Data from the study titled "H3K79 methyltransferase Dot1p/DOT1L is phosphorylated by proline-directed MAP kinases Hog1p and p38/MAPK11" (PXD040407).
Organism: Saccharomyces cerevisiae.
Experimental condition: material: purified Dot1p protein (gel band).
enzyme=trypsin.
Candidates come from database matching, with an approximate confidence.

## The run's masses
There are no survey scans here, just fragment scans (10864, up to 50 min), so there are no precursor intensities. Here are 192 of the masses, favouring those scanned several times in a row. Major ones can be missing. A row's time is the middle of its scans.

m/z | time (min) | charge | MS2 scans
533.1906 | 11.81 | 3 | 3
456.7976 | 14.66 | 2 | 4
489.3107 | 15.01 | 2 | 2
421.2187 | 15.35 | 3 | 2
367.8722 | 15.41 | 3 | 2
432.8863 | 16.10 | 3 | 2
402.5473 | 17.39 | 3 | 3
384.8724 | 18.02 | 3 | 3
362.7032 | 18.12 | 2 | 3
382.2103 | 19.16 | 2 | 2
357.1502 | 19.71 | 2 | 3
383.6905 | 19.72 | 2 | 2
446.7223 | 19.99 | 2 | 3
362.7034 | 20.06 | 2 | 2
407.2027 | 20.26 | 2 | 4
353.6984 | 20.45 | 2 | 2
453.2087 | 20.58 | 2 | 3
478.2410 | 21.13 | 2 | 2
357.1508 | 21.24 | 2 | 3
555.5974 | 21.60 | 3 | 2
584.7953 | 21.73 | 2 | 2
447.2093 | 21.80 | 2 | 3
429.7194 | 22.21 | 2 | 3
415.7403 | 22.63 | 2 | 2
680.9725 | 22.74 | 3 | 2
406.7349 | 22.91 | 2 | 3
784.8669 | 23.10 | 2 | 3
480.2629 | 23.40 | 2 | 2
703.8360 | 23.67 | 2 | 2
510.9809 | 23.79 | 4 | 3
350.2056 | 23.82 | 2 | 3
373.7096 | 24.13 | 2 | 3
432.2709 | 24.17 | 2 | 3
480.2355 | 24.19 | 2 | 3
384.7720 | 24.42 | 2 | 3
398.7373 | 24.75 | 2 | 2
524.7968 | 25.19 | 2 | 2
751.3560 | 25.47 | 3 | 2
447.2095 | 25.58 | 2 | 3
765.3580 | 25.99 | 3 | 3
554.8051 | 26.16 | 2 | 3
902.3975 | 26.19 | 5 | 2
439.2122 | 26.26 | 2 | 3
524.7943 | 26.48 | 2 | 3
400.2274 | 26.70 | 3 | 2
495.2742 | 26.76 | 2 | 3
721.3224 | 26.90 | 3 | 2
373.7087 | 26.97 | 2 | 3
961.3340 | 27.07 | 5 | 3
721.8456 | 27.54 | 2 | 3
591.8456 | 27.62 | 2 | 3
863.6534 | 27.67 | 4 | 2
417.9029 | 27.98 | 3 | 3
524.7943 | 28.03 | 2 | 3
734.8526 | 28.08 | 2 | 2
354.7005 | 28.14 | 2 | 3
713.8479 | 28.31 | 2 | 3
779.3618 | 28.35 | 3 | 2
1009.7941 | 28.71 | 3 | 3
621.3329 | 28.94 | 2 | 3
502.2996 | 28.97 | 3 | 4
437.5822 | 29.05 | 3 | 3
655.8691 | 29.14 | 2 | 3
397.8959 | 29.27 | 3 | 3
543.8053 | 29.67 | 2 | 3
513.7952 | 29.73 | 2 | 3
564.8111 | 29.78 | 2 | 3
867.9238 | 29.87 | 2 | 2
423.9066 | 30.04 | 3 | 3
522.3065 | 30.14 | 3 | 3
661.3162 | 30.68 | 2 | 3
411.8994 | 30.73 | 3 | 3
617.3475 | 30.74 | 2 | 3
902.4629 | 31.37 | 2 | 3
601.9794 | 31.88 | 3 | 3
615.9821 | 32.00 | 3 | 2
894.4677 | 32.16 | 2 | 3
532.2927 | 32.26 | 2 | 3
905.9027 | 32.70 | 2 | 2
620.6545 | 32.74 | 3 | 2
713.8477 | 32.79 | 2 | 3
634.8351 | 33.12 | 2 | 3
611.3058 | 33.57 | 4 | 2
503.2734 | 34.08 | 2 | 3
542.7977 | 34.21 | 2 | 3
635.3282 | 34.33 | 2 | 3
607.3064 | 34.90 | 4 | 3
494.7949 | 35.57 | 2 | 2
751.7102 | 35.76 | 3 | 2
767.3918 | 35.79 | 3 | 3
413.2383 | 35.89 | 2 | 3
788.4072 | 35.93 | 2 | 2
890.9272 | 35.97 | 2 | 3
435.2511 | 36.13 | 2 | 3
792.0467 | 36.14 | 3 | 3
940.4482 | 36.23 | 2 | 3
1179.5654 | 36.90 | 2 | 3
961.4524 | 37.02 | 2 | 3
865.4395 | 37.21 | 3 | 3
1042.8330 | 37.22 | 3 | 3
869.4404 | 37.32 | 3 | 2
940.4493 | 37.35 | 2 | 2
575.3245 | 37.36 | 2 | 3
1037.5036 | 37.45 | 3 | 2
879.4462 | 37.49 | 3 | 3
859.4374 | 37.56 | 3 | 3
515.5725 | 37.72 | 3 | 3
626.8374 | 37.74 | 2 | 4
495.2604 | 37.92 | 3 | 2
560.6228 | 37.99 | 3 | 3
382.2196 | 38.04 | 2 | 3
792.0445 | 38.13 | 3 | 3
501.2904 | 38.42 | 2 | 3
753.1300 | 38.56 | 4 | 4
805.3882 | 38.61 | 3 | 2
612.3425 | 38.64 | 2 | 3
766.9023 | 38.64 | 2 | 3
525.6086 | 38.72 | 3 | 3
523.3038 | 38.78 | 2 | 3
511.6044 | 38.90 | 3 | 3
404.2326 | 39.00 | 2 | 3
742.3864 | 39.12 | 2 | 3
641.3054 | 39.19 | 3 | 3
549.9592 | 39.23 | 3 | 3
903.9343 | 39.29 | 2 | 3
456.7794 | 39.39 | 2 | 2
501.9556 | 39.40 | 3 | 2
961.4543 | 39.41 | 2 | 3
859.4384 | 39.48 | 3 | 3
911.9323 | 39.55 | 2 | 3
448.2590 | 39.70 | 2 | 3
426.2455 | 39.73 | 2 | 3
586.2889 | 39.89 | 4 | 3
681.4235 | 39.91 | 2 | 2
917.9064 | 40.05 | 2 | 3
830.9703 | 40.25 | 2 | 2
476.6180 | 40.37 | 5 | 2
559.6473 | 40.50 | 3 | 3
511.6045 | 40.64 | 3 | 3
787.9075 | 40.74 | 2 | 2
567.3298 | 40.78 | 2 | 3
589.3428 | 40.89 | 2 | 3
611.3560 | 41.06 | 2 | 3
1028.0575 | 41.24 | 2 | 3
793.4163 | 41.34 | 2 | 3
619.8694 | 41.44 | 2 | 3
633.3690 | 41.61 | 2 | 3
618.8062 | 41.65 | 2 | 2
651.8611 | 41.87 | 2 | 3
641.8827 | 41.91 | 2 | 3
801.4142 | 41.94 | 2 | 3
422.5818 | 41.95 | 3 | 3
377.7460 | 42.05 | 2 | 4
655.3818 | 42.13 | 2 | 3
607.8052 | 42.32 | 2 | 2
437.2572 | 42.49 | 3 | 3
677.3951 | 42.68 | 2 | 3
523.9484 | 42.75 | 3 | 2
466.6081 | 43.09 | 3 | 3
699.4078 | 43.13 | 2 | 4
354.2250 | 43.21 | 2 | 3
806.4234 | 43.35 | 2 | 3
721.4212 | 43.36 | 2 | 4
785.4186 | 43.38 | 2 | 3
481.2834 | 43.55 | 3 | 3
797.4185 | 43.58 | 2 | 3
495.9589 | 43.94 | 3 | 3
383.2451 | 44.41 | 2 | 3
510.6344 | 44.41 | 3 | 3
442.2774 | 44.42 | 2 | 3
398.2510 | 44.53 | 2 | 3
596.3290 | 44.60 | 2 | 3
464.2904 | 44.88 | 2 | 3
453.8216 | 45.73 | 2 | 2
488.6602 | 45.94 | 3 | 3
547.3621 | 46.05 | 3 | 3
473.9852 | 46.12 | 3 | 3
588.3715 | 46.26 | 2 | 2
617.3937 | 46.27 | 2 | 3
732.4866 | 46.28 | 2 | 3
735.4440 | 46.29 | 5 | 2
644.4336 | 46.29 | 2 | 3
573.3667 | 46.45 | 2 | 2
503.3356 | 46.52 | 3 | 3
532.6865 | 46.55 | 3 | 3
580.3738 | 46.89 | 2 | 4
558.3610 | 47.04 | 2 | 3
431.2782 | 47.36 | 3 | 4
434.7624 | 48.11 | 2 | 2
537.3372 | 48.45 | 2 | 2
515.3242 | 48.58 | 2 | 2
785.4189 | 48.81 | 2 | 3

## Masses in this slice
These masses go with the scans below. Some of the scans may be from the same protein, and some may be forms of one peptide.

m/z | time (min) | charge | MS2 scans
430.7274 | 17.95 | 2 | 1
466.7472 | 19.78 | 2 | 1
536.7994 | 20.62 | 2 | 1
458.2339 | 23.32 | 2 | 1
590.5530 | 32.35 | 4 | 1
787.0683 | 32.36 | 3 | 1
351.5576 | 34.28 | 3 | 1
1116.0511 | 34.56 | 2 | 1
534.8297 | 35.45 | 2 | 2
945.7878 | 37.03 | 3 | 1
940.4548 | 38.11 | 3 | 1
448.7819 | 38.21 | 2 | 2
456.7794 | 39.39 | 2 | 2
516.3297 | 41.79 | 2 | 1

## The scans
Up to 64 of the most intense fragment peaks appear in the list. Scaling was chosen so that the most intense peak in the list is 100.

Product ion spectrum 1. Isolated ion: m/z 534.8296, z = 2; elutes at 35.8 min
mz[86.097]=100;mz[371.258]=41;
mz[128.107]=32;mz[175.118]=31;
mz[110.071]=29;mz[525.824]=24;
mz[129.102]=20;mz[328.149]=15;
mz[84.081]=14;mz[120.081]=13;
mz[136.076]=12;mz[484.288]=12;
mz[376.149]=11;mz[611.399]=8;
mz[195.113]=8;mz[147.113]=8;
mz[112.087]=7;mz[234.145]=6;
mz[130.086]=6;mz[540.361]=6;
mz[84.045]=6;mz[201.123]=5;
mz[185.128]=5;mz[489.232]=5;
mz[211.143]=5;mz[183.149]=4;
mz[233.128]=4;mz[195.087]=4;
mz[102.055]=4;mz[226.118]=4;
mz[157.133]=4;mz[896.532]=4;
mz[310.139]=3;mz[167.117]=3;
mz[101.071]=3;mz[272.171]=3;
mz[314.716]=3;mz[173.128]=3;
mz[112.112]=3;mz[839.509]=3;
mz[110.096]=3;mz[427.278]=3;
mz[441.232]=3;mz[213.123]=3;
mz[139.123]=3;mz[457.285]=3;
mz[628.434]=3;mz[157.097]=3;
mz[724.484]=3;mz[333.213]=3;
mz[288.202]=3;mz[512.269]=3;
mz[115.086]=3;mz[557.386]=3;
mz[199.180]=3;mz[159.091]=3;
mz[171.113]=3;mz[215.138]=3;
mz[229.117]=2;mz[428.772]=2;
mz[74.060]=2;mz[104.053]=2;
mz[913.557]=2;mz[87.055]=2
What each peak is: 86.097 L/I immonium; 112.087 R-NH3 immonium; 128.107 a1+; 175.118 y1+; 185.128 a2+; 195.113 b2-H2O+; 201.123 internal DL-CO; 213.123 b2+; 229.117 internal DL; 310.139 b3-H2O+; 314.716 y5++; 328.149 b3+; 371.258 y6++; 427.278 y3-NH3+; 428.772 y7++; 441.232 b4+; 457.285 y8++; 512.269 b5+; 525.824 parent-H2O++; 540.361 y4-NH3+; 557.386 y4+; 611.399 y5-NH3+; 724.484 y6-NH3+; 839.509 y7-NH3+; 896.532 y8-NH3+; 913.557 y8+
Top hit: (ac)-LGDLALLRR (90%)
Protein: Protein SSD1 (SSD1, P24276)

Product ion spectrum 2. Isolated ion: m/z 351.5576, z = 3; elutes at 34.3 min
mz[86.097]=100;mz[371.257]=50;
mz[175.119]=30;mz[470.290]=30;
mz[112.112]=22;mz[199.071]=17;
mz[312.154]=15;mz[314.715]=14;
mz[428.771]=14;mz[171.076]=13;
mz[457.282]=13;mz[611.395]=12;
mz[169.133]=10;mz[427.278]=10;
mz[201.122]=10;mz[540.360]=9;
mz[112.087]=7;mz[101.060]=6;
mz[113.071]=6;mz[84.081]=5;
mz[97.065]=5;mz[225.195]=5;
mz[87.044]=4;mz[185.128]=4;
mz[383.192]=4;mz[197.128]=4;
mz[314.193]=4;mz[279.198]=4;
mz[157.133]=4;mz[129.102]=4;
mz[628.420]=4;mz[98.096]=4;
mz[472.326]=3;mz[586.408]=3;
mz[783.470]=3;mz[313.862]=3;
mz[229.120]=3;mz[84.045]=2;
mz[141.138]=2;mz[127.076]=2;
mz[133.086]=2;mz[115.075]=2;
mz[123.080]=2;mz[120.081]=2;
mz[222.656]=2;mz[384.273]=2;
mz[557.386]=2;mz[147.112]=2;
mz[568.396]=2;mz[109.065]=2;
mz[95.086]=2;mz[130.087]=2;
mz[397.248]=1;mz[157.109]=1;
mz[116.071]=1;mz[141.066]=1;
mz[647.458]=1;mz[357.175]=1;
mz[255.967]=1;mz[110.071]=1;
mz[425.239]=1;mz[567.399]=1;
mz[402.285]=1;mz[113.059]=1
Against scan 1, this peptide measures about 15.99 Da lighter. Recurring here: that scan's y1+, y4+, y5++, y6++, y7++ and y8++. Moved by the same mass: scan 1's b2+ to 197.128, b3+ to 312.154, b4+ to 425.239.
What each peak is: 86.097 L/I immonium; 112.087 R-NH3 immonium; 112.112 a1+; 157.109 y1-H2O+; 157.133 internal LA-CO; 169.133 a2+; 175.119 y1+; 185.128 internal LA; 197.128 b2+; 201.122 internal DL-CO; 222.656 y3++; 229.120 internal DL; 279.198 y4++; 312.154 b3+; 314.193 y2-NH3+; 314.715 y5++; 357.175 internal GDLA; 371.257 y6++; 425.239 b4+; 427.278 y3-NH3+; 428.771 y7++; 457.282 y8++; 540.360 y4-NH3+; 557.386 y4+; 611.395 y5-NH3+; 628.420 y5+
Top hit: (+26)-LGDLALLRR (90%)
Protein: Protein SSD1 (SSD1, P24276)

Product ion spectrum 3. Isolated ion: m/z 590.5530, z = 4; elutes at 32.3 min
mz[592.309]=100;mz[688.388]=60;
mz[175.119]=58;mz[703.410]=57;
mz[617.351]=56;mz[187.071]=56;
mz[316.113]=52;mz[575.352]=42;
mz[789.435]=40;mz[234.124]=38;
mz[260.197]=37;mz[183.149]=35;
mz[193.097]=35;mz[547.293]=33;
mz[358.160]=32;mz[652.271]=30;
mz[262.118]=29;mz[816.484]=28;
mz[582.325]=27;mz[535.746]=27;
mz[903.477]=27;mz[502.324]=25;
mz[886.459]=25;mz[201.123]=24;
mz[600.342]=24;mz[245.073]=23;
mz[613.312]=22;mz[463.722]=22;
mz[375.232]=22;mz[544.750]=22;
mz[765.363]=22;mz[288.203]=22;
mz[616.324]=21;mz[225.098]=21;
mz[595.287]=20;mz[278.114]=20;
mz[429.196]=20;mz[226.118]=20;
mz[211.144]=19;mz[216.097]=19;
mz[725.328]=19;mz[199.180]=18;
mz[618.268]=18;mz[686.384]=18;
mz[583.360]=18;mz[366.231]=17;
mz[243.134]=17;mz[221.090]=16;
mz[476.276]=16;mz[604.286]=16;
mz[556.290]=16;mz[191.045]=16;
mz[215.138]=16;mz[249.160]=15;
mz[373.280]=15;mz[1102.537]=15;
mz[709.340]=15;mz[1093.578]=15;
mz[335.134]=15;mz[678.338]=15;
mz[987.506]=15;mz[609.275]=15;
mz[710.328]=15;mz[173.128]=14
What each peak is: 260.197 y2+; 316.113 internal ADE; 335.134 internal GYN; 358.160 internal DEL; 373.280 y3+; 429.196 internal ADEL; 502.324 y4+; 547.293 b9++; 617.351 y5+; 678.338 b11++; 688.388 y6+; 789.435 y7+; 886.459 y8-NH3+; 903.477 y8+; 987.506 y9-NH3+; 1093.578 b9+
Top hit: KKIQNFGYNFDTNTADELIK (99%)
Protein: Protein SSD1 (SSD1, P24276)

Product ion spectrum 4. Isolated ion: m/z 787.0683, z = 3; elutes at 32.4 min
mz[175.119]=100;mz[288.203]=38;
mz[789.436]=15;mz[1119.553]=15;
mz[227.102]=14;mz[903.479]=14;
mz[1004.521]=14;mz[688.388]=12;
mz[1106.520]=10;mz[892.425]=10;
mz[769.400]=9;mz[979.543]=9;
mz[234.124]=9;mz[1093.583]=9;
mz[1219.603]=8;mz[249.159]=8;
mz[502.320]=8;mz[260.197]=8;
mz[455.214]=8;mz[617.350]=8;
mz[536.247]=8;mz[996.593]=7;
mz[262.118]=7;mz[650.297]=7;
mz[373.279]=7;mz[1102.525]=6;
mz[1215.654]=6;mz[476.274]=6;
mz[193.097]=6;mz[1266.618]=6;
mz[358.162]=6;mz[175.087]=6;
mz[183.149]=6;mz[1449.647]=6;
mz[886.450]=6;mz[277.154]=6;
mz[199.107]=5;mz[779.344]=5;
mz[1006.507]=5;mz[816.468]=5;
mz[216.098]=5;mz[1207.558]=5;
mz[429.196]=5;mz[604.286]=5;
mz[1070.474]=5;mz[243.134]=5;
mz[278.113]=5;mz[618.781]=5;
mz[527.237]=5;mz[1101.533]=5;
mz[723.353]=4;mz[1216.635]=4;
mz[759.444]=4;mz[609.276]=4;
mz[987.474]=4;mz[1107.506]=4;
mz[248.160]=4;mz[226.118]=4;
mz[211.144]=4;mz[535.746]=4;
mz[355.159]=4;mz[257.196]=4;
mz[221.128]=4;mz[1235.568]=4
The same neutral mass as scan 3, at another charge and at about the same time. The peaks in common include scan 3's b9+, y2+, y3+, y4+, y5+, y6+, y7+ and y8+.
What each peak is: 257.196 b2+; 260.197 y2+; 358.162 internal DEL; 373.279 y3+; 429.196 internal ADEL; 502.320 y4+; 617.350 y5+; 688.388 y6+; 759.444 b6+; 789.436 y7+; 816.468 b7+; 886.450 y8-NH3+; 903.479 y8+; 979.543 b8+; 1004.521 y9+; 1093.583 b9+; 1101.533 y10-H2O+; 1102.525 y10-NH3+; 1119.553 y10+; 1266.618 y11+
Top hit: KKIQNFGYNFDTNTADELIK (99%)
Protein: Protein SSD1 (SSD1, P24276)

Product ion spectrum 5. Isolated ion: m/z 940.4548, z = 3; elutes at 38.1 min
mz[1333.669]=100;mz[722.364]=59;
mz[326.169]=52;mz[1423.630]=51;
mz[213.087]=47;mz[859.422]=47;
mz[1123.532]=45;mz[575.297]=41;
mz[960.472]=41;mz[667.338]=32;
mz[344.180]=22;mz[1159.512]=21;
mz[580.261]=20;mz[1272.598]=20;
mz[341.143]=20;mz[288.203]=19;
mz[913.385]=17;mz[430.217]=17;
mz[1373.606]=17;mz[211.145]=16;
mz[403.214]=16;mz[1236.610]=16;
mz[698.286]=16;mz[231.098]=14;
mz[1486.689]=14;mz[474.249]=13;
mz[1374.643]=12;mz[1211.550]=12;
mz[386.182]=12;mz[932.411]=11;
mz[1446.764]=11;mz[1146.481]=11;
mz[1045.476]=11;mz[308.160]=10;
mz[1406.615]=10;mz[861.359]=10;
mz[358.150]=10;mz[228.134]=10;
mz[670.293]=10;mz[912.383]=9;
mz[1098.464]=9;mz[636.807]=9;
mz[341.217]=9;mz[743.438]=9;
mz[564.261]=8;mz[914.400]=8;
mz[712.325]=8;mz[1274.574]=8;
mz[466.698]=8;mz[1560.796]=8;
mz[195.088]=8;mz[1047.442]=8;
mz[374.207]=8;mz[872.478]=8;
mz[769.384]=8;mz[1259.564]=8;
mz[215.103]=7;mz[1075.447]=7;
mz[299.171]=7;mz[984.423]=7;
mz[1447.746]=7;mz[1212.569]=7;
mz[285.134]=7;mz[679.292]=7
What each peak is: 195.088 internal GH; 211.145 internal LP; 213.087 internal DP; 215.103 b2+; 228.134 internal LN; 285.134 internal HF; 299.171 internal ALN; 341.143 internal PDQ; 341.217 internal LNL; 358.150 internal YGH; 374.207 internal PIY; 386.182 y3-NH3+; 403.214 y3+; 430.217 y7++; 474.249 y4+; 575.297 y5+; 667.338 y11++; 698.286 internal PDQYGH; 722.364 y6+; 859.422 y7+; 912.383 b8+; 960.472 y8+; 1075.447 b9+; 1123.532 y9+; 1146.481 b10+; 1236.610 y10+; 1259.564 b11+; 1333.669 y11+; 1373.606 b12+; 1446.764 y12+; 1486.689 b13+; 1560.796 y13+
Top hit: VDPDQYGHYALNLPIYTHFTAPMR (99%)
Protein: Protein SSD1 (SSD1, P24276)

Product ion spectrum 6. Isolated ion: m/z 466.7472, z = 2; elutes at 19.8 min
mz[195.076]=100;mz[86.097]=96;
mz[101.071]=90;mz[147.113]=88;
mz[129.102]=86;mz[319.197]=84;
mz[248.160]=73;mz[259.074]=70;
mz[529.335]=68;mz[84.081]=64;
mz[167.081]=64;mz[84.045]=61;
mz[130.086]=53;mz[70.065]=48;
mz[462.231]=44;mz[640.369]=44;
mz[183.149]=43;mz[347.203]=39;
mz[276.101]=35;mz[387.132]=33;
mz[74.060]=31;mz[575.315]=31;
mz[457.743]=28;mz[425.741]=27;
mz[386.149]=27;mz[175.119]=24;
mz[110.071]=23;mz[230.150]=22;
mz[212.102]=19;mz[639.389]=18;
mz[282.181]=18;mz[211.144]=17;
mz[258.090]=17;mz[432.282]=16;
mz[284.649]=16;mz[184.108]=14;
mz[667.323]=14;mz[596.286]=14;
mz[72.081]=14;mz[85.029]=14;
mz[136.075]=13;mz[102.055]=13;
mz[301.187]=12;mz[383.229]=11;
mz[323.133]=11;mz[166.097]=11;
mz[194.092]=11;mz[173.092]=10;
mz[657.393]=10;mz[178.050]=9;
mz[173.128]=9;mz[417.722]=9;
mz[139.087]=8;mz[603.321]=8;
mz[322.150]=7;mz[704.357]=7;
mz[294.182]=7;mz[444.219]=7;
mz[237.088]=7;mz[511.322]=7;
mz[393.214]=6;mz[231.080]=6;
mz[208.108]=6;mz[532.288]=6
What each peak is: 70.065 P immonium; 74.060 T immonium; 84.045 Q-NH3 immonium; 84.081 K-NH3 immonium; 86.097 L/I immonium; 101.071 a1+; 129.102 y1-H2O+; 130.086 y1-NH3+; 147.113 y1+; 173.092 internal AT; 183.149 internal PI-CO; 211.144 internal PI; 212.102 b2-CH4SO+; 230.150 y2-H2O+; 248.160 y2+; 258.090 b2-H2O+; 259.074 b2-NH3+; 276.101 b2+; 282.181 internal PIA; 301.187 y3-H2O+; 319.197 y3+; 383.229 internal PIAT; 386.149 b3-H2O+; 387.132 b3-NH3+; 432.282 y4+; 457.743 parent-H2O++; 511.322 y5-H2O+; 529.335 y5+; 596.286 b5-H2O+; 640.369 y6-NH3+; 657.393 y6+; 667.323 b6-H2O+
Top hit: QM(ox)QPIATK (99%)
Protein: Protein SSD1 (SSD1, P24276)

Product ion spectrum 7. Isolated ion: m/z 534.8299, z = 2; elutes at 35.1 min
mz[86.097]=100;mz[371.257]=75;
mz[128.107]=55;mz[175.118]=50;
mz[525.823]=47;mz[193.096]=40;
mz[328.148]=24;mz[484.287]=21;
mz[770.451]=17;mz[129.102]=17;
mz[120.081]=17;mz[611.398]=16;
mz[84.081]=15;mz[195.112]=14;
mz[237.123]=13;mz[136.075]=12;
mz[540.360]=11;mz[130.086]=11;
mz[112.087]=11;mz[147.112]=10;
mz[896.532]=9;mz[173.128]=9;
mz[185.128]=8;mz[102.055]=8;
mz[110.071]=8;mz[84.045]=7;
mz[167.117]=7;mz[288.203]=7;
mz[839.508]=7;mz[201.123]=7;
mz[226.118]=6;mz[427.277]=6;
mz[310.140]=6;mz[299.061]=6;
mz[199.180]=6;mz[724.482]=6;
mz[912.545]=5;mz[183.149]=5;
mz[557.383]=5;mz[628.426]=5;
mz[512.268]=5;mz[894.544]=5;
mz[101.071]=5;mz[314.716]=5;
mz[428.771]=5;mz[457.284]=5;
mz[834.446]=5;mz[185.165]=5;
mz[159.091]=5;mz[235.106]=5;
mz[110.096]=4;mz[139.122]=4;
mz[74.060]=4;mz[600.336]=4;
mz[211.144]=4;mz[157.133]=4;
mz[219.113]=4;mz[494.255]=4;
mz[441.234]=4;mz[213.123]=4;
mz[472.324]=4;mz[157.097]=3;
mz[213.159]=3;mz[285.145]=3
Same precursor as scan 1. Recurring here: scan 1's b4+, b5+, y1+, y4+, y5++, y6++, y7++ and y8++.
What each peak is: 86.097 L/I immonium; 112.087 R-NH3 immonium; 128.107 a1+; 175.118 y1+; 185.128 a2+; 195.112 b2-H2O+; 213.123 b2+; 310.140 b3-H2O+; 314.716 y5++; 328.148 b3+; 371.257 y6++; 427.277 y3-NH3+; 428.771 y7++; 441.234 b4+; 457.284 y8++; 494.255 b5-H2O+; 512.268 b5+; 525.823 parent-H2O++; 540.360 y4-NH3+; 557.383 y4+; 611.398 y5-NH3+; 628.426 y5+; 724.482 y6-NH3+; 839.508 y7-NH3+; 894.544 b8+; 896.532 y8-NH3+
Top hit: (ac)-LGDLALLRR (85%); anything else (15%)
Protein: Protein SSD1 (SSD1, P24276)

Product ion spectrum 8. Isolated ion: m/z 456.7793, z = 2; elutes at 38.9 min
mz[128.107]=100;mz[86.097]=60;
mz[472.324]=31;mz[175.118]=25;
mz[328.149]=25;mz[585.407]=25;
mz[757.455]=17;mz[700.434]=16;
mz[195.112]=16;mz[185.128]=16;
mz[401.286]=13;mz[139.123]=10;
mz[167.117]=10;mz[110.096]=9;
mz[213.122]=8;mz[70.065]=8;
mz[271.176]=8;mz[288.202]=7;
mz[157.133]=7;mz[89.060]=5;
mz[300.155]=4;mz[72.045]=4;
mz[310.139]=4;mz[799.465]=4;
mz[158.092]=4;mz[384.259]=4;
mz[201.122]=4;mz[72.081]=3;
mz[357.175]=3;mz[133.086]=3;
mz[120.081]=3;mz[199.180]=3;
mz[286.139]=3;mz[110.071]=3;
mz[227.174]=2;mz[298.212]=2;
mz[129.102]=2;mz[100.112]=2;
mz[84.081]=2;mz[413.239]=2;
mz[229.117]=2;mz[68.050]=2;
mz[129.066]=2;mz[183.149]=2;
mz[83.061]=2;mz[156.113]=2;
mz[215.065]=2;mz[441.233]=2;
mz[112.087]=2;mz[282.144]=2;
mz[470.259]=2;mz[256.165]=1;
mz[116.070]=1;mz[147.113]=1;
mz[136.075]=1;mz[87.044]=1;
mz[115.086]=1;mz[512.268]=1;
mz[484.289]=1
Against scan 1, this peptide measures about 156.10 Da lighter. The peaks in common include scan 1's b2+, b3+, b4+, b5+ and y1+. Shifted by that mass: that scan's y4+ to 401.286 (y3+ here), y8+ to 757.455 (y7+ here).
What each peak is: 86.097 L/I immonium; 112.087 R-NH3 immonium; 128.107 a1+; 158.092 y1-NH3+; 175.118 y1+; 185.128 a2+; 195.112 b2-H2O+; 199.180 internal LL-CO; 201.122 internal DL-CO; 213.122 b2+; 227.174 internal LL; 229.117 internal DL; 271.176 y2-NH3+; 286.139 internal GDL; 288.202 y2+; 298.212 internal LAL; 300.155 a3+; 310.139 b3-H2O+; 328.149 b3+; 357.175 internal GDLA; 384.259 y3-NH3+; 401.286 y3+; 413.239 a4+; 441.233 b4+; 472.324 y4+; 512.268 b5+; 585.407 y5+; 700.434 y6+; 757.455 y7+
Top hit: (ac)-LGDLALLR (90%)
Protein: Protein SSD1 (SSD1, P24276)

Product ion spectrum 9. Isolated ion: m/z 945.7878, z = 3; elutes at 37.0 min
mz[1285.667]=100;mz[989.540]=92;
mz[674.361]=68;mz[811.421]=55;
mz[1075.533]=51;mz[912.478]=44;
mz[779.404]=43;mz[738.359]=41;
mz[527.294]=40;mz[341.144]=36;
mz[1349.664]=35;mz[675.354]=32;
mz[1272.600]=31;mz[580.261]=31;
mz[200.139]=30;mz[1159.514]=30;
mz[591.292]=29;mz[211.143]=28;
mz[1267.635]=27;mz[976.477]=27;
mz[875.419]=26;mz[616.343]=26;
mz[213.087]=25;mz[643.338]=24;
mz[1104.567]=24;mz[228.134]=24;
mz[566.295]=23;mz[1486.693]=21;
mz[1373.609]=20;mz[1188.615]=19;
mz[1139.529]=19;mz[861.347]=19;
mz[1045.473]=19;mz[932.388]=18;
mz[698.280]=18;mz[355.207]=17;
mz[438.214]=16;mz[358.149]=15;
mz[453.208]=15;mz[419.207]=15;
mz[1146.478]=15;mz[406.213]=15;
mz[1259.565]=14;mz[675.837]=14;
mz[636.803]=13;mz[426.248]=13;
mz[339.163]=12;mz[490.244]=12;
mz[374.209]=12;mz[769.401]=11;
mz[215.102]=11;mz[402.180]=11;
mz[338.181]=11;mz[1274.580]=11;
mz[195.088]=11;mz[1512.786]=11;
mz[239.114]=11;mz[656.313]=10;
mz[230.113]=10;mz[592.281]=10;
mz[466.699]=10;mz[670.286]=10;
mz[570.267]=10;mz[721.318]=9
Relative to scan 5, the neutral mass is about 16.00 Da heavier. Shared peaks include scan 5's b2+, b10+, b11+, b12+ and b13+. Shifted by that mass: scan 5's y3+ to 419.207, y4+ to 490.244, y5+ to 591.292, y6+ to 738.359, y7+ to 875.419.
What each peak is: 215.102 b2+; 341.144 internal PDQ; 355.207 y3-CH4SO+; 358.149 internal YGH; 374.209 internal PIY; 402.180 y3-NH3+; 406.213 y7-CH4SO++; 419.207 y3+; 426.248 y4-CH4SO+; 438.214 y7++; 490.244 y4+; 527.294 y5-CH4SO+; 570.267 y9++; 591.292 y5+; 674.361 y6-CH4SO+; 738.359 y6+; 811.421 y7-CH4SO+; 875.419 y7+; 1075.533 y9-CH4SO+; 1139.529 y9+; 1146.478 b10+; 1188.615 y10-CH4SO+; 1259.565 b11+; 1285.667 y11-CH4SO+; 1349.664 y11+; 1373.609 b12+; 1486.693 b13+; 1512.786 y13-CH4SO+
Top hit: VDPDQYGHYALNLPIYTHFTAPM(ox)R (99%)
Protein: Protein SSD1 (SSD1, P24276)

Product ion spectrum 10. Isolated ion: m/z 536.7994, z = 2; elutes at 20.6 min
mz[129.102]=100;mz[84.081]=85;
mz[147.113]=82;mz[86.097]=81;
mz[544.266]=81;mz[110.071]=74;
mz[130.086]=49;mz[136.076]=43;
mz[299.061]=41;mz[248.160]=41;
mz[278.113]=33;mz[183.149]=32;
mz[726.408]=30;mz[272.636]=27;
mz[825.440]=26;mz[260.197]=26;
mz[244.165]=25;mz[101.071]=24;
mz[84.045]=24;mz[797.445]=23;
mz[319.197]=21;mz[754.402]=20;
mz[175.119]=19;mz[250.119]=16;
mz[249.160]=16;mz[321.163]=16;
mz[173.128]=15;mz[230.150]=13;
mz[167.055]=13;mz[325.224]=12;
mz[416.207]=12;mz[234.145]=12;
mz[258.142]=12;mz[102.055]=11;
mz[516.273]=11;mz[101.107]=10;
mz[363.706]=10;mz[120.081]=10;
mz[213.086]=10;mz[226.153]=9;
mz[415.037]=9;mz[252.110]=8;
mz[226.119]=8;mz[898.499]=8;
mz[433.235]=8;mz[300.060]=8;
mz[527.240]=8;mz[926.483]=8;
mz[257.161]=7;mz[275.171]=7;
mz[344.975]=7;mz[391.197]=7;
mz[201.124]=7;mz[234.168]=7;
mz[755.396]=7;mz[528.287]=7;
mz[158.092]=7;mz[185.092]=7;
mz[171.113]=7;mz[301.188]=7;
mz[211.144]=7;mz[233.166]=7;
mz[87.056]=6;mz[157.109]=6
Against scan 6, this peptide measures about 140.10 Da heavier. Shared peaks include scan 6's y1+, y2+ and y3+. Shifted by that mass: scan 6's b2+ to 416.207 (b3+ here).
What each peak is: 84.045 Q-NH3 immonium; 84.081 K-NH3 immonium; 86.097 L/I immonium; 101.071 Q immonium; 101.107 K immonium; 129.102 y1-H2O+; 130.086 y1-NH3+; 147.113 y1+; 230.150 y2-H2O+; 248.160 y2+; 272.636 b4++; 301.188 y3-H2O+; 319.197 y3+; 321.163 b5++; 416.207 b3+; 516.273 a4+; 527.240 b4-NH3+; 528.287 parent-NH3++; 544.266 b4+; 726.408 a6+; 754.402 b6+; 797.445 a7+; 825.440 b7+; 926.483 b8+
Top hit: RQMQPIATK (99%)
Protein: Protein SSD1 (SSD1, P24276)

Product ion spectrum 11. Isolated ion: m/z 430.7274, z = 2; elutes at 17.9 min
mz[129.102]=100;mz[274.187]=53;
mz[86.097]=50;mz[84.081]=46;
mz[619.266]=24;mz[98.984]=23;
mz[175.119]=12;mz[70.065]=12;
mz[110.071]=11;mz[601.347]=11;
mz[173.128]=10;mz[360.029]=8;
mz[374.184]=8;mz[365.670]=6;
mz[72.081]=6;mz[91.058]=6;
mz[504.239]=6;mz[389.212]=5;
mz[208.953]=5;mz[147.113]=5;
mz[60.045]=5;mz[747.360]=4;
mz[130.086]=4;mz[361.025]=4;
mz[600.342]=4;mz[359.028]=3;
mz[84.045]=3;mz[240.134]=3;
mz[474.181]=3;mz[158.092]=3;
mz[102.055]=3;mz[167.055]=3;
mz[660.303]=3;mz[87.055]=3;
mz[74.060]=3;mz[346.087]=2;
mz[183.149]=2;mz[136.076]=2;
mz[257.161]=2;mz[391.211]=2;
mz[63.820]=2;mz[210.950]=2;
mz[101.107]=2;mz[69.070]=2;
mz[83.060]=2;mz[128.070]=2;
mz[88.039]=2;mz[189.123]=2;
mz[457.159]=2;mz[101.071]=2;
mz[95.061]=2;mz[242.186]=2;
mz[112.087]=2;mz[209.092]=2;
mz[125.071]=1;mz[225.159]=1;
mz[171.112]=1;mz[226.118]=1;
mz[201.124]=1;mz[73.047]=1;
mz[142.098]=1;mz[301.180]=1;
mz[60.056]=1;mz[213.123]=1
What each peak is: 72.081 V immonium; 84.081 K-NH3 immonium; 86.097 L/I immonium; 88.039 D immonium; 101.107 K immonium; 112.087 R-NH3 immonium; 158.092 y1-NH3+; 175.119 y1+; 225.159 b2-NH3+; 242.186 b2+; 257.161 y2-NH3+; 274.187 y2+; 346.087 internal DDD; 365.670 y6-NH3++; 374.184 y6++; 389.212 y3+; 474.181 internal KDDD; 504.239 y4+; 619.266 y5+; 747.360 y6+
Top hit: IKDDDVR (99%)
Protein: Protein SSD1 (SSD1, P24276)

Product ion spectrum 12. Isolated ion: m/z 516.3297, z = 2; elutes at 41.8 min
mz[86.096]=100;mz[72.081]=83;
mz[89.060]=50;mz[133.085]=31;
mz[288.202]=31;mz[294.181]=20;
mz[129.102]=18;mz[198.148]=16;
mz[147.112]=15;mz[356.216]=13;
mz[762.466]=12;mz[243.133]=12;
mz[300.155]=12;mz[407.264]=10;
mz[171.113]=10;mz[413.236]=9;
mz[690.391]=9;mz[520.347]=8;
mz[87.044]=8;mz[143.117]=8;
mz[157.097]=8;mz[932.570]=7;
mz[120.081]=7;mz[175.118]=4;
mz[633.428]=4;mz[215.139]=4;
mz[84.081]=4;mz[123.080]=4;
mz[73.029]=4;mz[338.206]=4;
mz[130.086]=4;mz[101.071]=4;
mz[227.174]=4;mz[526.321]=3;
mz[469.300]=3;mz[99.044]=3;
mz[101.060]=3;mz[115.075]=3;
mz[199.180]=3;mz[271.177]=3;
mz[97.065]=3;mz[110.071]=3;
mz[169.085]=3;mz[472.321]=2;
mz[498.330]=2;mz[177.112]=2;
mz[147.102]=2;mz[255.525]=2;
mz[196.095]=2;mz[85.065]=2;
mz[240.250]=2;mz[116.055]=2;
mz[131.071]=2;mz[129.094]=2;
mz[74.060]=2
What each peak is: 72.081 V immonium; 84.081 K-NH3 immonium; 86.096 L/I immonium; 120.081 F immonium; 129.102 a2+; 130.086 y1-NH3+; 143.117 internal GI-CO; 147.112 y1+; 157.097 b2+; 171.113 internal GI; 199.180 internal IL-CO; 215.139 internal IE-CO; 227.174 internal IL; 243.133 internal IE; 294.181 y2+; 300.155 internal GIE; 338.206 internal IEI-H2O; 356.216 internal IEI; 407.264 y3+; 413.236 internal GIEI; 469.300 internal IEIL; 520.347 y4+; 633.428 y5+; 762.466 y6+; 932.570 y8+
Top hit: VGIEILLFK (99%)
Protein: Protein SSD1 (SSD1, P24276)

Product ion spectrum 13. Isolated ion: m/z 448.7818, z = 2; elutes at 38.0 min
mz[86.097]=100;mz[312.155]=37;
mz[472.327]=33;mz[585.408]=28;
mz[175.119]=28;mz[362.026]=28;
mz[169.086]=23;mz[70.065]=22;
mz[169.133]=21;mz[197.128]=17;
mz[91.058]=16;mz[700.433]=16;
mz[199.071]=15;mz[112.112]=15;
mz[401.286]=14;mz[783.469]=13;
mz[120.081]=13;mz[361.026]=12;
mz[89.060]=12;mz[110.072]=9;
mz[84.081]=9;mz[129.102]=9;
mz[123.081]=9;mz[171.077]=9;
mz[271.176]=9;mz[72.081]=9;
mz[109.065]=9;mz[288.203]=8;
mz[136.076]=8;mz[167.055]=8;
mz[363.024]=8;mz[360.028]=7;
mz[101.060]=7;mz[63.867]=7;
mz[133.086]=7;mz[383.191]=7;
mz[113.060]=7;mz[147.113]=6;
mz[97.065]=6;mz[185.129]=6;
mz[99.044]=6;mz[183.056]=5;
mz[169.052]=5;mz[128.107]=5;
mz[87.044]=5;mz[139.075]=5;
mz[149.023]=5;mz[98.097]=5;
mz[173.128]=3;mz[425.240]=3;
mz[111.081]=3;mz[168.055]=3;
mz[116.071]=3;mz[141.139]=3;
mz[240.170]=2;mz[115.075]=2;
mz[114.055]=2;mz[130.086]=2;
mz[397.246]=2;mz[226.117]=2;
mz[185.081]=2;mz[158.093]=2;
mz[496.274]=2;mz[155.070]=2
Against scan 2, the neutral mass is about 156.10 Da lighter. Recurring here: scan 2's b2+, b3+, b4+ and y1+. Moved by the same mass: scan 2's y4+ to 401.286 (y3+ here), y5+ to 472.327 (y4+ here).
What each peak is: 86.097 L/I immonium; 112.112 a1+; 158.093 y1-NH3+; 169.133 a2+; 175.119 y1+; 185.129 internal LA; 197.128 b2+; 271.176 y2-NH3+; 288.203 y2+; 312.155 b3+; 397.246 a4+; 401.286 y3+; 425.240 b4+; 472.327 y4+; 496.274 b5+; 585.408 y5+; 700.433 y6+
Top hit: (+26)-LGDLALLR (70%); anything else (30%)
Protein: Protein SSD1 (SSD1, P24276), if the peptide is right

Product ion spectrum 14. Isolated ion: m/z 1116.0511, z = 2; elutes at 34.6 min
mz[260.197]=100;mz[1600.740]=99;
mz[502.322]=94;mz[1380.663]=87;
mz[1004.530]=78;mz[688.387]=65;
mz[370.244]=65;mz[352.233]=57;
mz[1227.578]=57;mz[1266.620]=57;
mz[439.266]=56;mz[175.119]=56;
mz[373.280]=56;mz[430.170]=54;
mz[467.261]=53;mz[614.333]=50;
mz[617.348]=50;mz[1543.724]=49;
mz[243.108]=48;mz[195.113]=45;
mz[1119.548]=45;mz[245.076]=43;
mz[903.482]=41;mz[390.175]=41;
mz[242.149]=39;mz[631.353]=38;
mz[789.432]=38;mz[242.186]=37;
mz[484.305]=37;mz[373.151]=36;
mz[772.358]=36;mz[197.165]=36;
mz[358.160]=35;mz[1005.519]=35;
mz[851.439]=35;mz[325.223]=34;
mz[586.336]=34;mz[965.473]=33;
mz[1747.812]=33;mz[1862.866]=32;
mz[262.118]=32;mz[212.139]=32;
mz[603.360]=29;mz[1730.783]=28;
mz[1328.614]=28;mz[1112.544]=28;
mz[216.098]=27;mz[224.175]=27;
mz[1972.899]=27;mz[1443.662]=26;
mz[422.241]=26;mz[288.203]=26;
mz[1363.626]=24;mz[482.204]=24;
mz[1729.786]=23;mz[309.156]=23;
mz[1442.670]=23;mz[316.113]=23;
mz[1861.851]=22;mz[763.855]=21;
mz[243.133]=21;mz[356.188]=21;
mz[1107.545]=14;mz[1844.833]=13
Relative to scan 3, this peptide measures about 128.10 Da lighter. Recurring here: scan 3's y2+, y3+, y4+, y5+, y7+ and y8+. Moved by the same mass: that scan's b9+ to 965.473 (b8+ here).
What each peak is: 216.098 internal TN; 224.175 b2-H2O+; 242.149 internal IQ; 242.186 b2+; 243.108 internal QN; 243.133 internal EL; 245.076 internal DE; 260.197 y2+; 262.118 internal NF; 316.113 internal ADE; 352.233 b3-H2O+; 358.160 internal DEL; 370.244 b3+; 373.280 y3+; 390.175 internal QNF; 467.261 b4-NH3+; 482.204 internal NFGY; 484.305 y4-H2O+; 502.322 y4+; 603.360 a5+; 614.333 b5-NH3+; 617.348 y5+; 631.353 b5+; 763.855 b13-NH3++; 772.358 b13++; 789.432 y7+; 851.439 b7+; 903.482 y8+; 965.473 b8+; 1004.530 y9+; 1107.545 parent-NH3++; 1112.544 b9+; 1119.548 y10+; 1227.578 b10+; 1266.620 y11+; 1328.614 b11+; 1363.626 y12-NH3+; 1380.663 y12+; 1442.670 b12+; 1443.662 b12+ isotope; 1543.724 b13+; 1600.740 y14+; 1729.786 b15+; 1730.783 y15-NH3+; 1747.812 y15+; 1844.833 y16-NH3+; 1861.851 y16+; 1862.866 y16+ isotope; 1972.899 y17-NH3+
Top hit: KIQNFGYNFDTNTADELIK (99%)
Protein: Protein SSD1 (SSD1, P24276)

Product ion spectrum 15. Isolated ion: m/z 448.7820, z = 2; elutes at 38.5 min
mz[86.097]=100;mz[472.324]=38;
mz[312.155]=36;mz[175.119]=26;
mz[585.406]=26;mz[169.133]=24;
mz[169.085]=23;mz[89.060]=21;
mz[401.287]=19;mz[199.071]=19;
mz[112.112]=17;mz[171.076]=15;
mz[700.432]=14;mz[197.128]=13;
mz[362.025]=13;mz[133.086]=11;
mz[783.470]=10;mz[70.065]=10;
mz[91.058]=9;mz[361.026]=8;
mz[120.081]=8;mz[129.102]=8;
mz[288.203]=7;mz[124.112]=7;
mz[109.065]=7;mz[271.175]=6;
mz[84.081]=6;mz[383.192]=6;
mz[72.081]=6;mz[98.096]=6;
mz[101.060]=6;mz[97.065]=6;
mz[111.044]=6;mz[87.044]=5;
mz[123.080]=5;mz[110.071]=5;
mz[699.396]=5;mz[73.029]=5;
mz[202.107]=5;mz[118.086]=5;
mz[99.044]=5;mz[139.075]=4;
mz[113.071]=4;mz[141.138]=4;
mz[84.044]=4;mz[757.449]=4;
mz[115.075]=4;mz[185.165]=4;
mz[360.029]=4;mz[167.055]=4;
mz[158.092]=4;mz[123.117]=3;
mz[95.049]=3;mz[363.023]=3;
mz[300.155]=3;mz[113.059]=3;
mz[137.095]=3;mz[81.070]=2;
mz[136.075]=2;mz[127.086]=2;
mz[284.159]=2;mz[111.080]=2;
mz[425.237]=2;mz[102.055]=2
Against scan 2, this peptide measures about 156.10 Da lighter. The peaks in common include that scan's b2+, b3+, b4+ and y1+. Shifted by that mass: scan 2's y4+ to 401.287 (y3+ here), y5+ to 472.324 (y4+ here).
What each peak is: 86.097 L/I immonium; 112.112 a1+; 158.092 y1-NH3+; 169.133 a2+; 175.119 y1+; 197.128 b2+; 271.175 y2-NH3+; 284.159 a3+; 288.203 y2+; 300.155 internal DLA; 312.155 b3+; 401.287 y3+; 425.237 b4+; 472.324 y4+; 585.406 y5+; 700.432 y6+; 757.449 y7+
Top hit: (+26)-LGDLALLR (85%); anything else (15%)
Protein: Protein SSD1 (SSD1, P24276)

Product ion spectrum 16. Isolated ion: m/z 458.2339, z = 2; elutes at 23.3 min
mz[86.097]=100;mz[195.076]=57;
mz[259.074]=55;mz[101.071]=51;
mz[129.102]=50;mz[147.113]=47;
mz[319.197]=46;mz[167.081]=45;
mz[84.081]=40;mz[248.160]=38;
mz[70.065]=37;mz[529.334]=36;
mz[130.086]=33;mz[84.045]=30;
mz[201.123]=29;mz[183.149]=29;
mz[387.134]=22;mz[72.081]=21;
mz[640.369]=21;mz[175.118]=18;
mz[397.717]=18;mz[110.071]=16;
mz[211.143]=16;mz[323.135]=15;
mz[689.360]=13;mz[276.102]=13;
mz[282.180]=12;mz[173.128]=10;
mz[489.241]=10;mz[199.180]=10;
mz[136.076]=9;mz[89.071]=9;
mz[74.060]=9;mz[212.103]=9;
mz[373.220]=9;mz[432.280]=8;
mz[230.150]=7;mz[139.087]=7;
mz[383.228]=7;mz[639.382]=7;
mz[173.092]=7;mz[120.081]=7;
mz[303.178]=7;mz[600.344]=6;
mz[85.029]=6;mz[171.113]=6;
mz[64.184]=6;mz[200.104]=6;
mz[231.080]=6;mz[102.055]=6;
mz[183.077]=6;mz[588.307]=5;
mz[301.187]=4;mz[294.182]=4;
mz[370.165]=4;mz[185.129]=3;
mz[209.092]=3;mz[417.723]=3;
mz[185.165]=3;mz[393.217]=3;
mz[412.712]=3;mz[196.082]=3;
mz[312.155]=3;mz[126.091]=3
Against scan 6, this peptide measures about 17.03 Da lighter. Shared peaks include that scan's y1+, y2+, y3+, y4+ and y5+. Shifted by that mass: scan 6's b2+ to 259.074.
What each peak is: 70.065 P immonium; 74.060 T immonium; 84.045 a1+; 84.081 K-NH3 immonium; 86.097 L/I immonium; 101.071 Q immonium; 129.102 y1-H2O+; 130.086 y1-NH3+; 147.113 y1+; 173.092 internal AT; 183.149 internal PI-CO; 185.129 internal IA; 195.076 b2-CH4SO+; 196.082 b2-CH4SO+ isotope; 211.143 internal PI; 230.150 y2-H2O+; 231.080 a2+; 248.160 y2+; 259.074 b2+; 276.102 internal M(ox)Q; 282.180 internal PIA; 301.187 y3-H2O+; 319.197 y3+; 323.135 b3-CH4SO+; 383.228 internal PIAT; 387.134 b3+; 432.280 y4+; 529.334 y5+; 639.382 y6-H2O+; 640.369 y6-NH3+
Top hit: (pyro)-QM(ox)QPIATK (99%)
Protein: Protein SSD1 (SSD1, P24276)

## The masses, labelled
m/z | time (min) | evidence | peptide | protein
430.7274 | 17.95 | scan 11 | IKDDDVR | SSD1
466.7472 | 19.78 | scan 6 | QM(ox)QPIATK | SSD1
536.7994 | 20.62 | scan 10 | RQMQPIATK | SSD1
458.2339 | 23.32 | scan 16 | (pyro)-QM(ox)QPIATK | SSD1
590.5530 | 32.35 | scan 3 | KKIQNFGYNFDTNTADELIK | SSD1
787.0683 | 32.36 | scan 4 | KKIQNFGYNFDTNTADELIK | SSD1
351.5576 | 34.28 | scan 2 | (+26)-LGDLALLRR | SSD1
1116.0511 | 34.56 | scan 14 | KIQNFGYNFDTNTADELIK | SSD1
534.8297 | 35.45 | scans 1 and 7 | (ac)-LGDLALLRR | SSD1
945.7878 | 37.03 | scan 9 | VDPDQYGHYALNLPIYTHFTAPM(ox)R | SSD1
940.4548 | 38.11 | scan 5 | VDPDQYGHYALNLPIYTHFTAPMR | SSD1
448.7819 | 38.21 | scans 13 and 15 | (+26)-LGDLALLR | SSD1
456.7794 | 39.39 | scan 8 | (ac)-LGDLALLR | SSD1
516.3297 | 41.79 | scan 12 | VGIEILLFK | SSD1

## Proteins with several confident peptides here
- Scans 1, 2, 3, 4, 5, 6, 7, 8, 9, 10, 11, 12, 14, 15 and 16: 9 peptides of Protein SSD1 (SSD1, P24276). These scans cover residues 902-918, 924-943, 948-963 and 976-999 of its 1250 residues. Scan 13 may belong here too.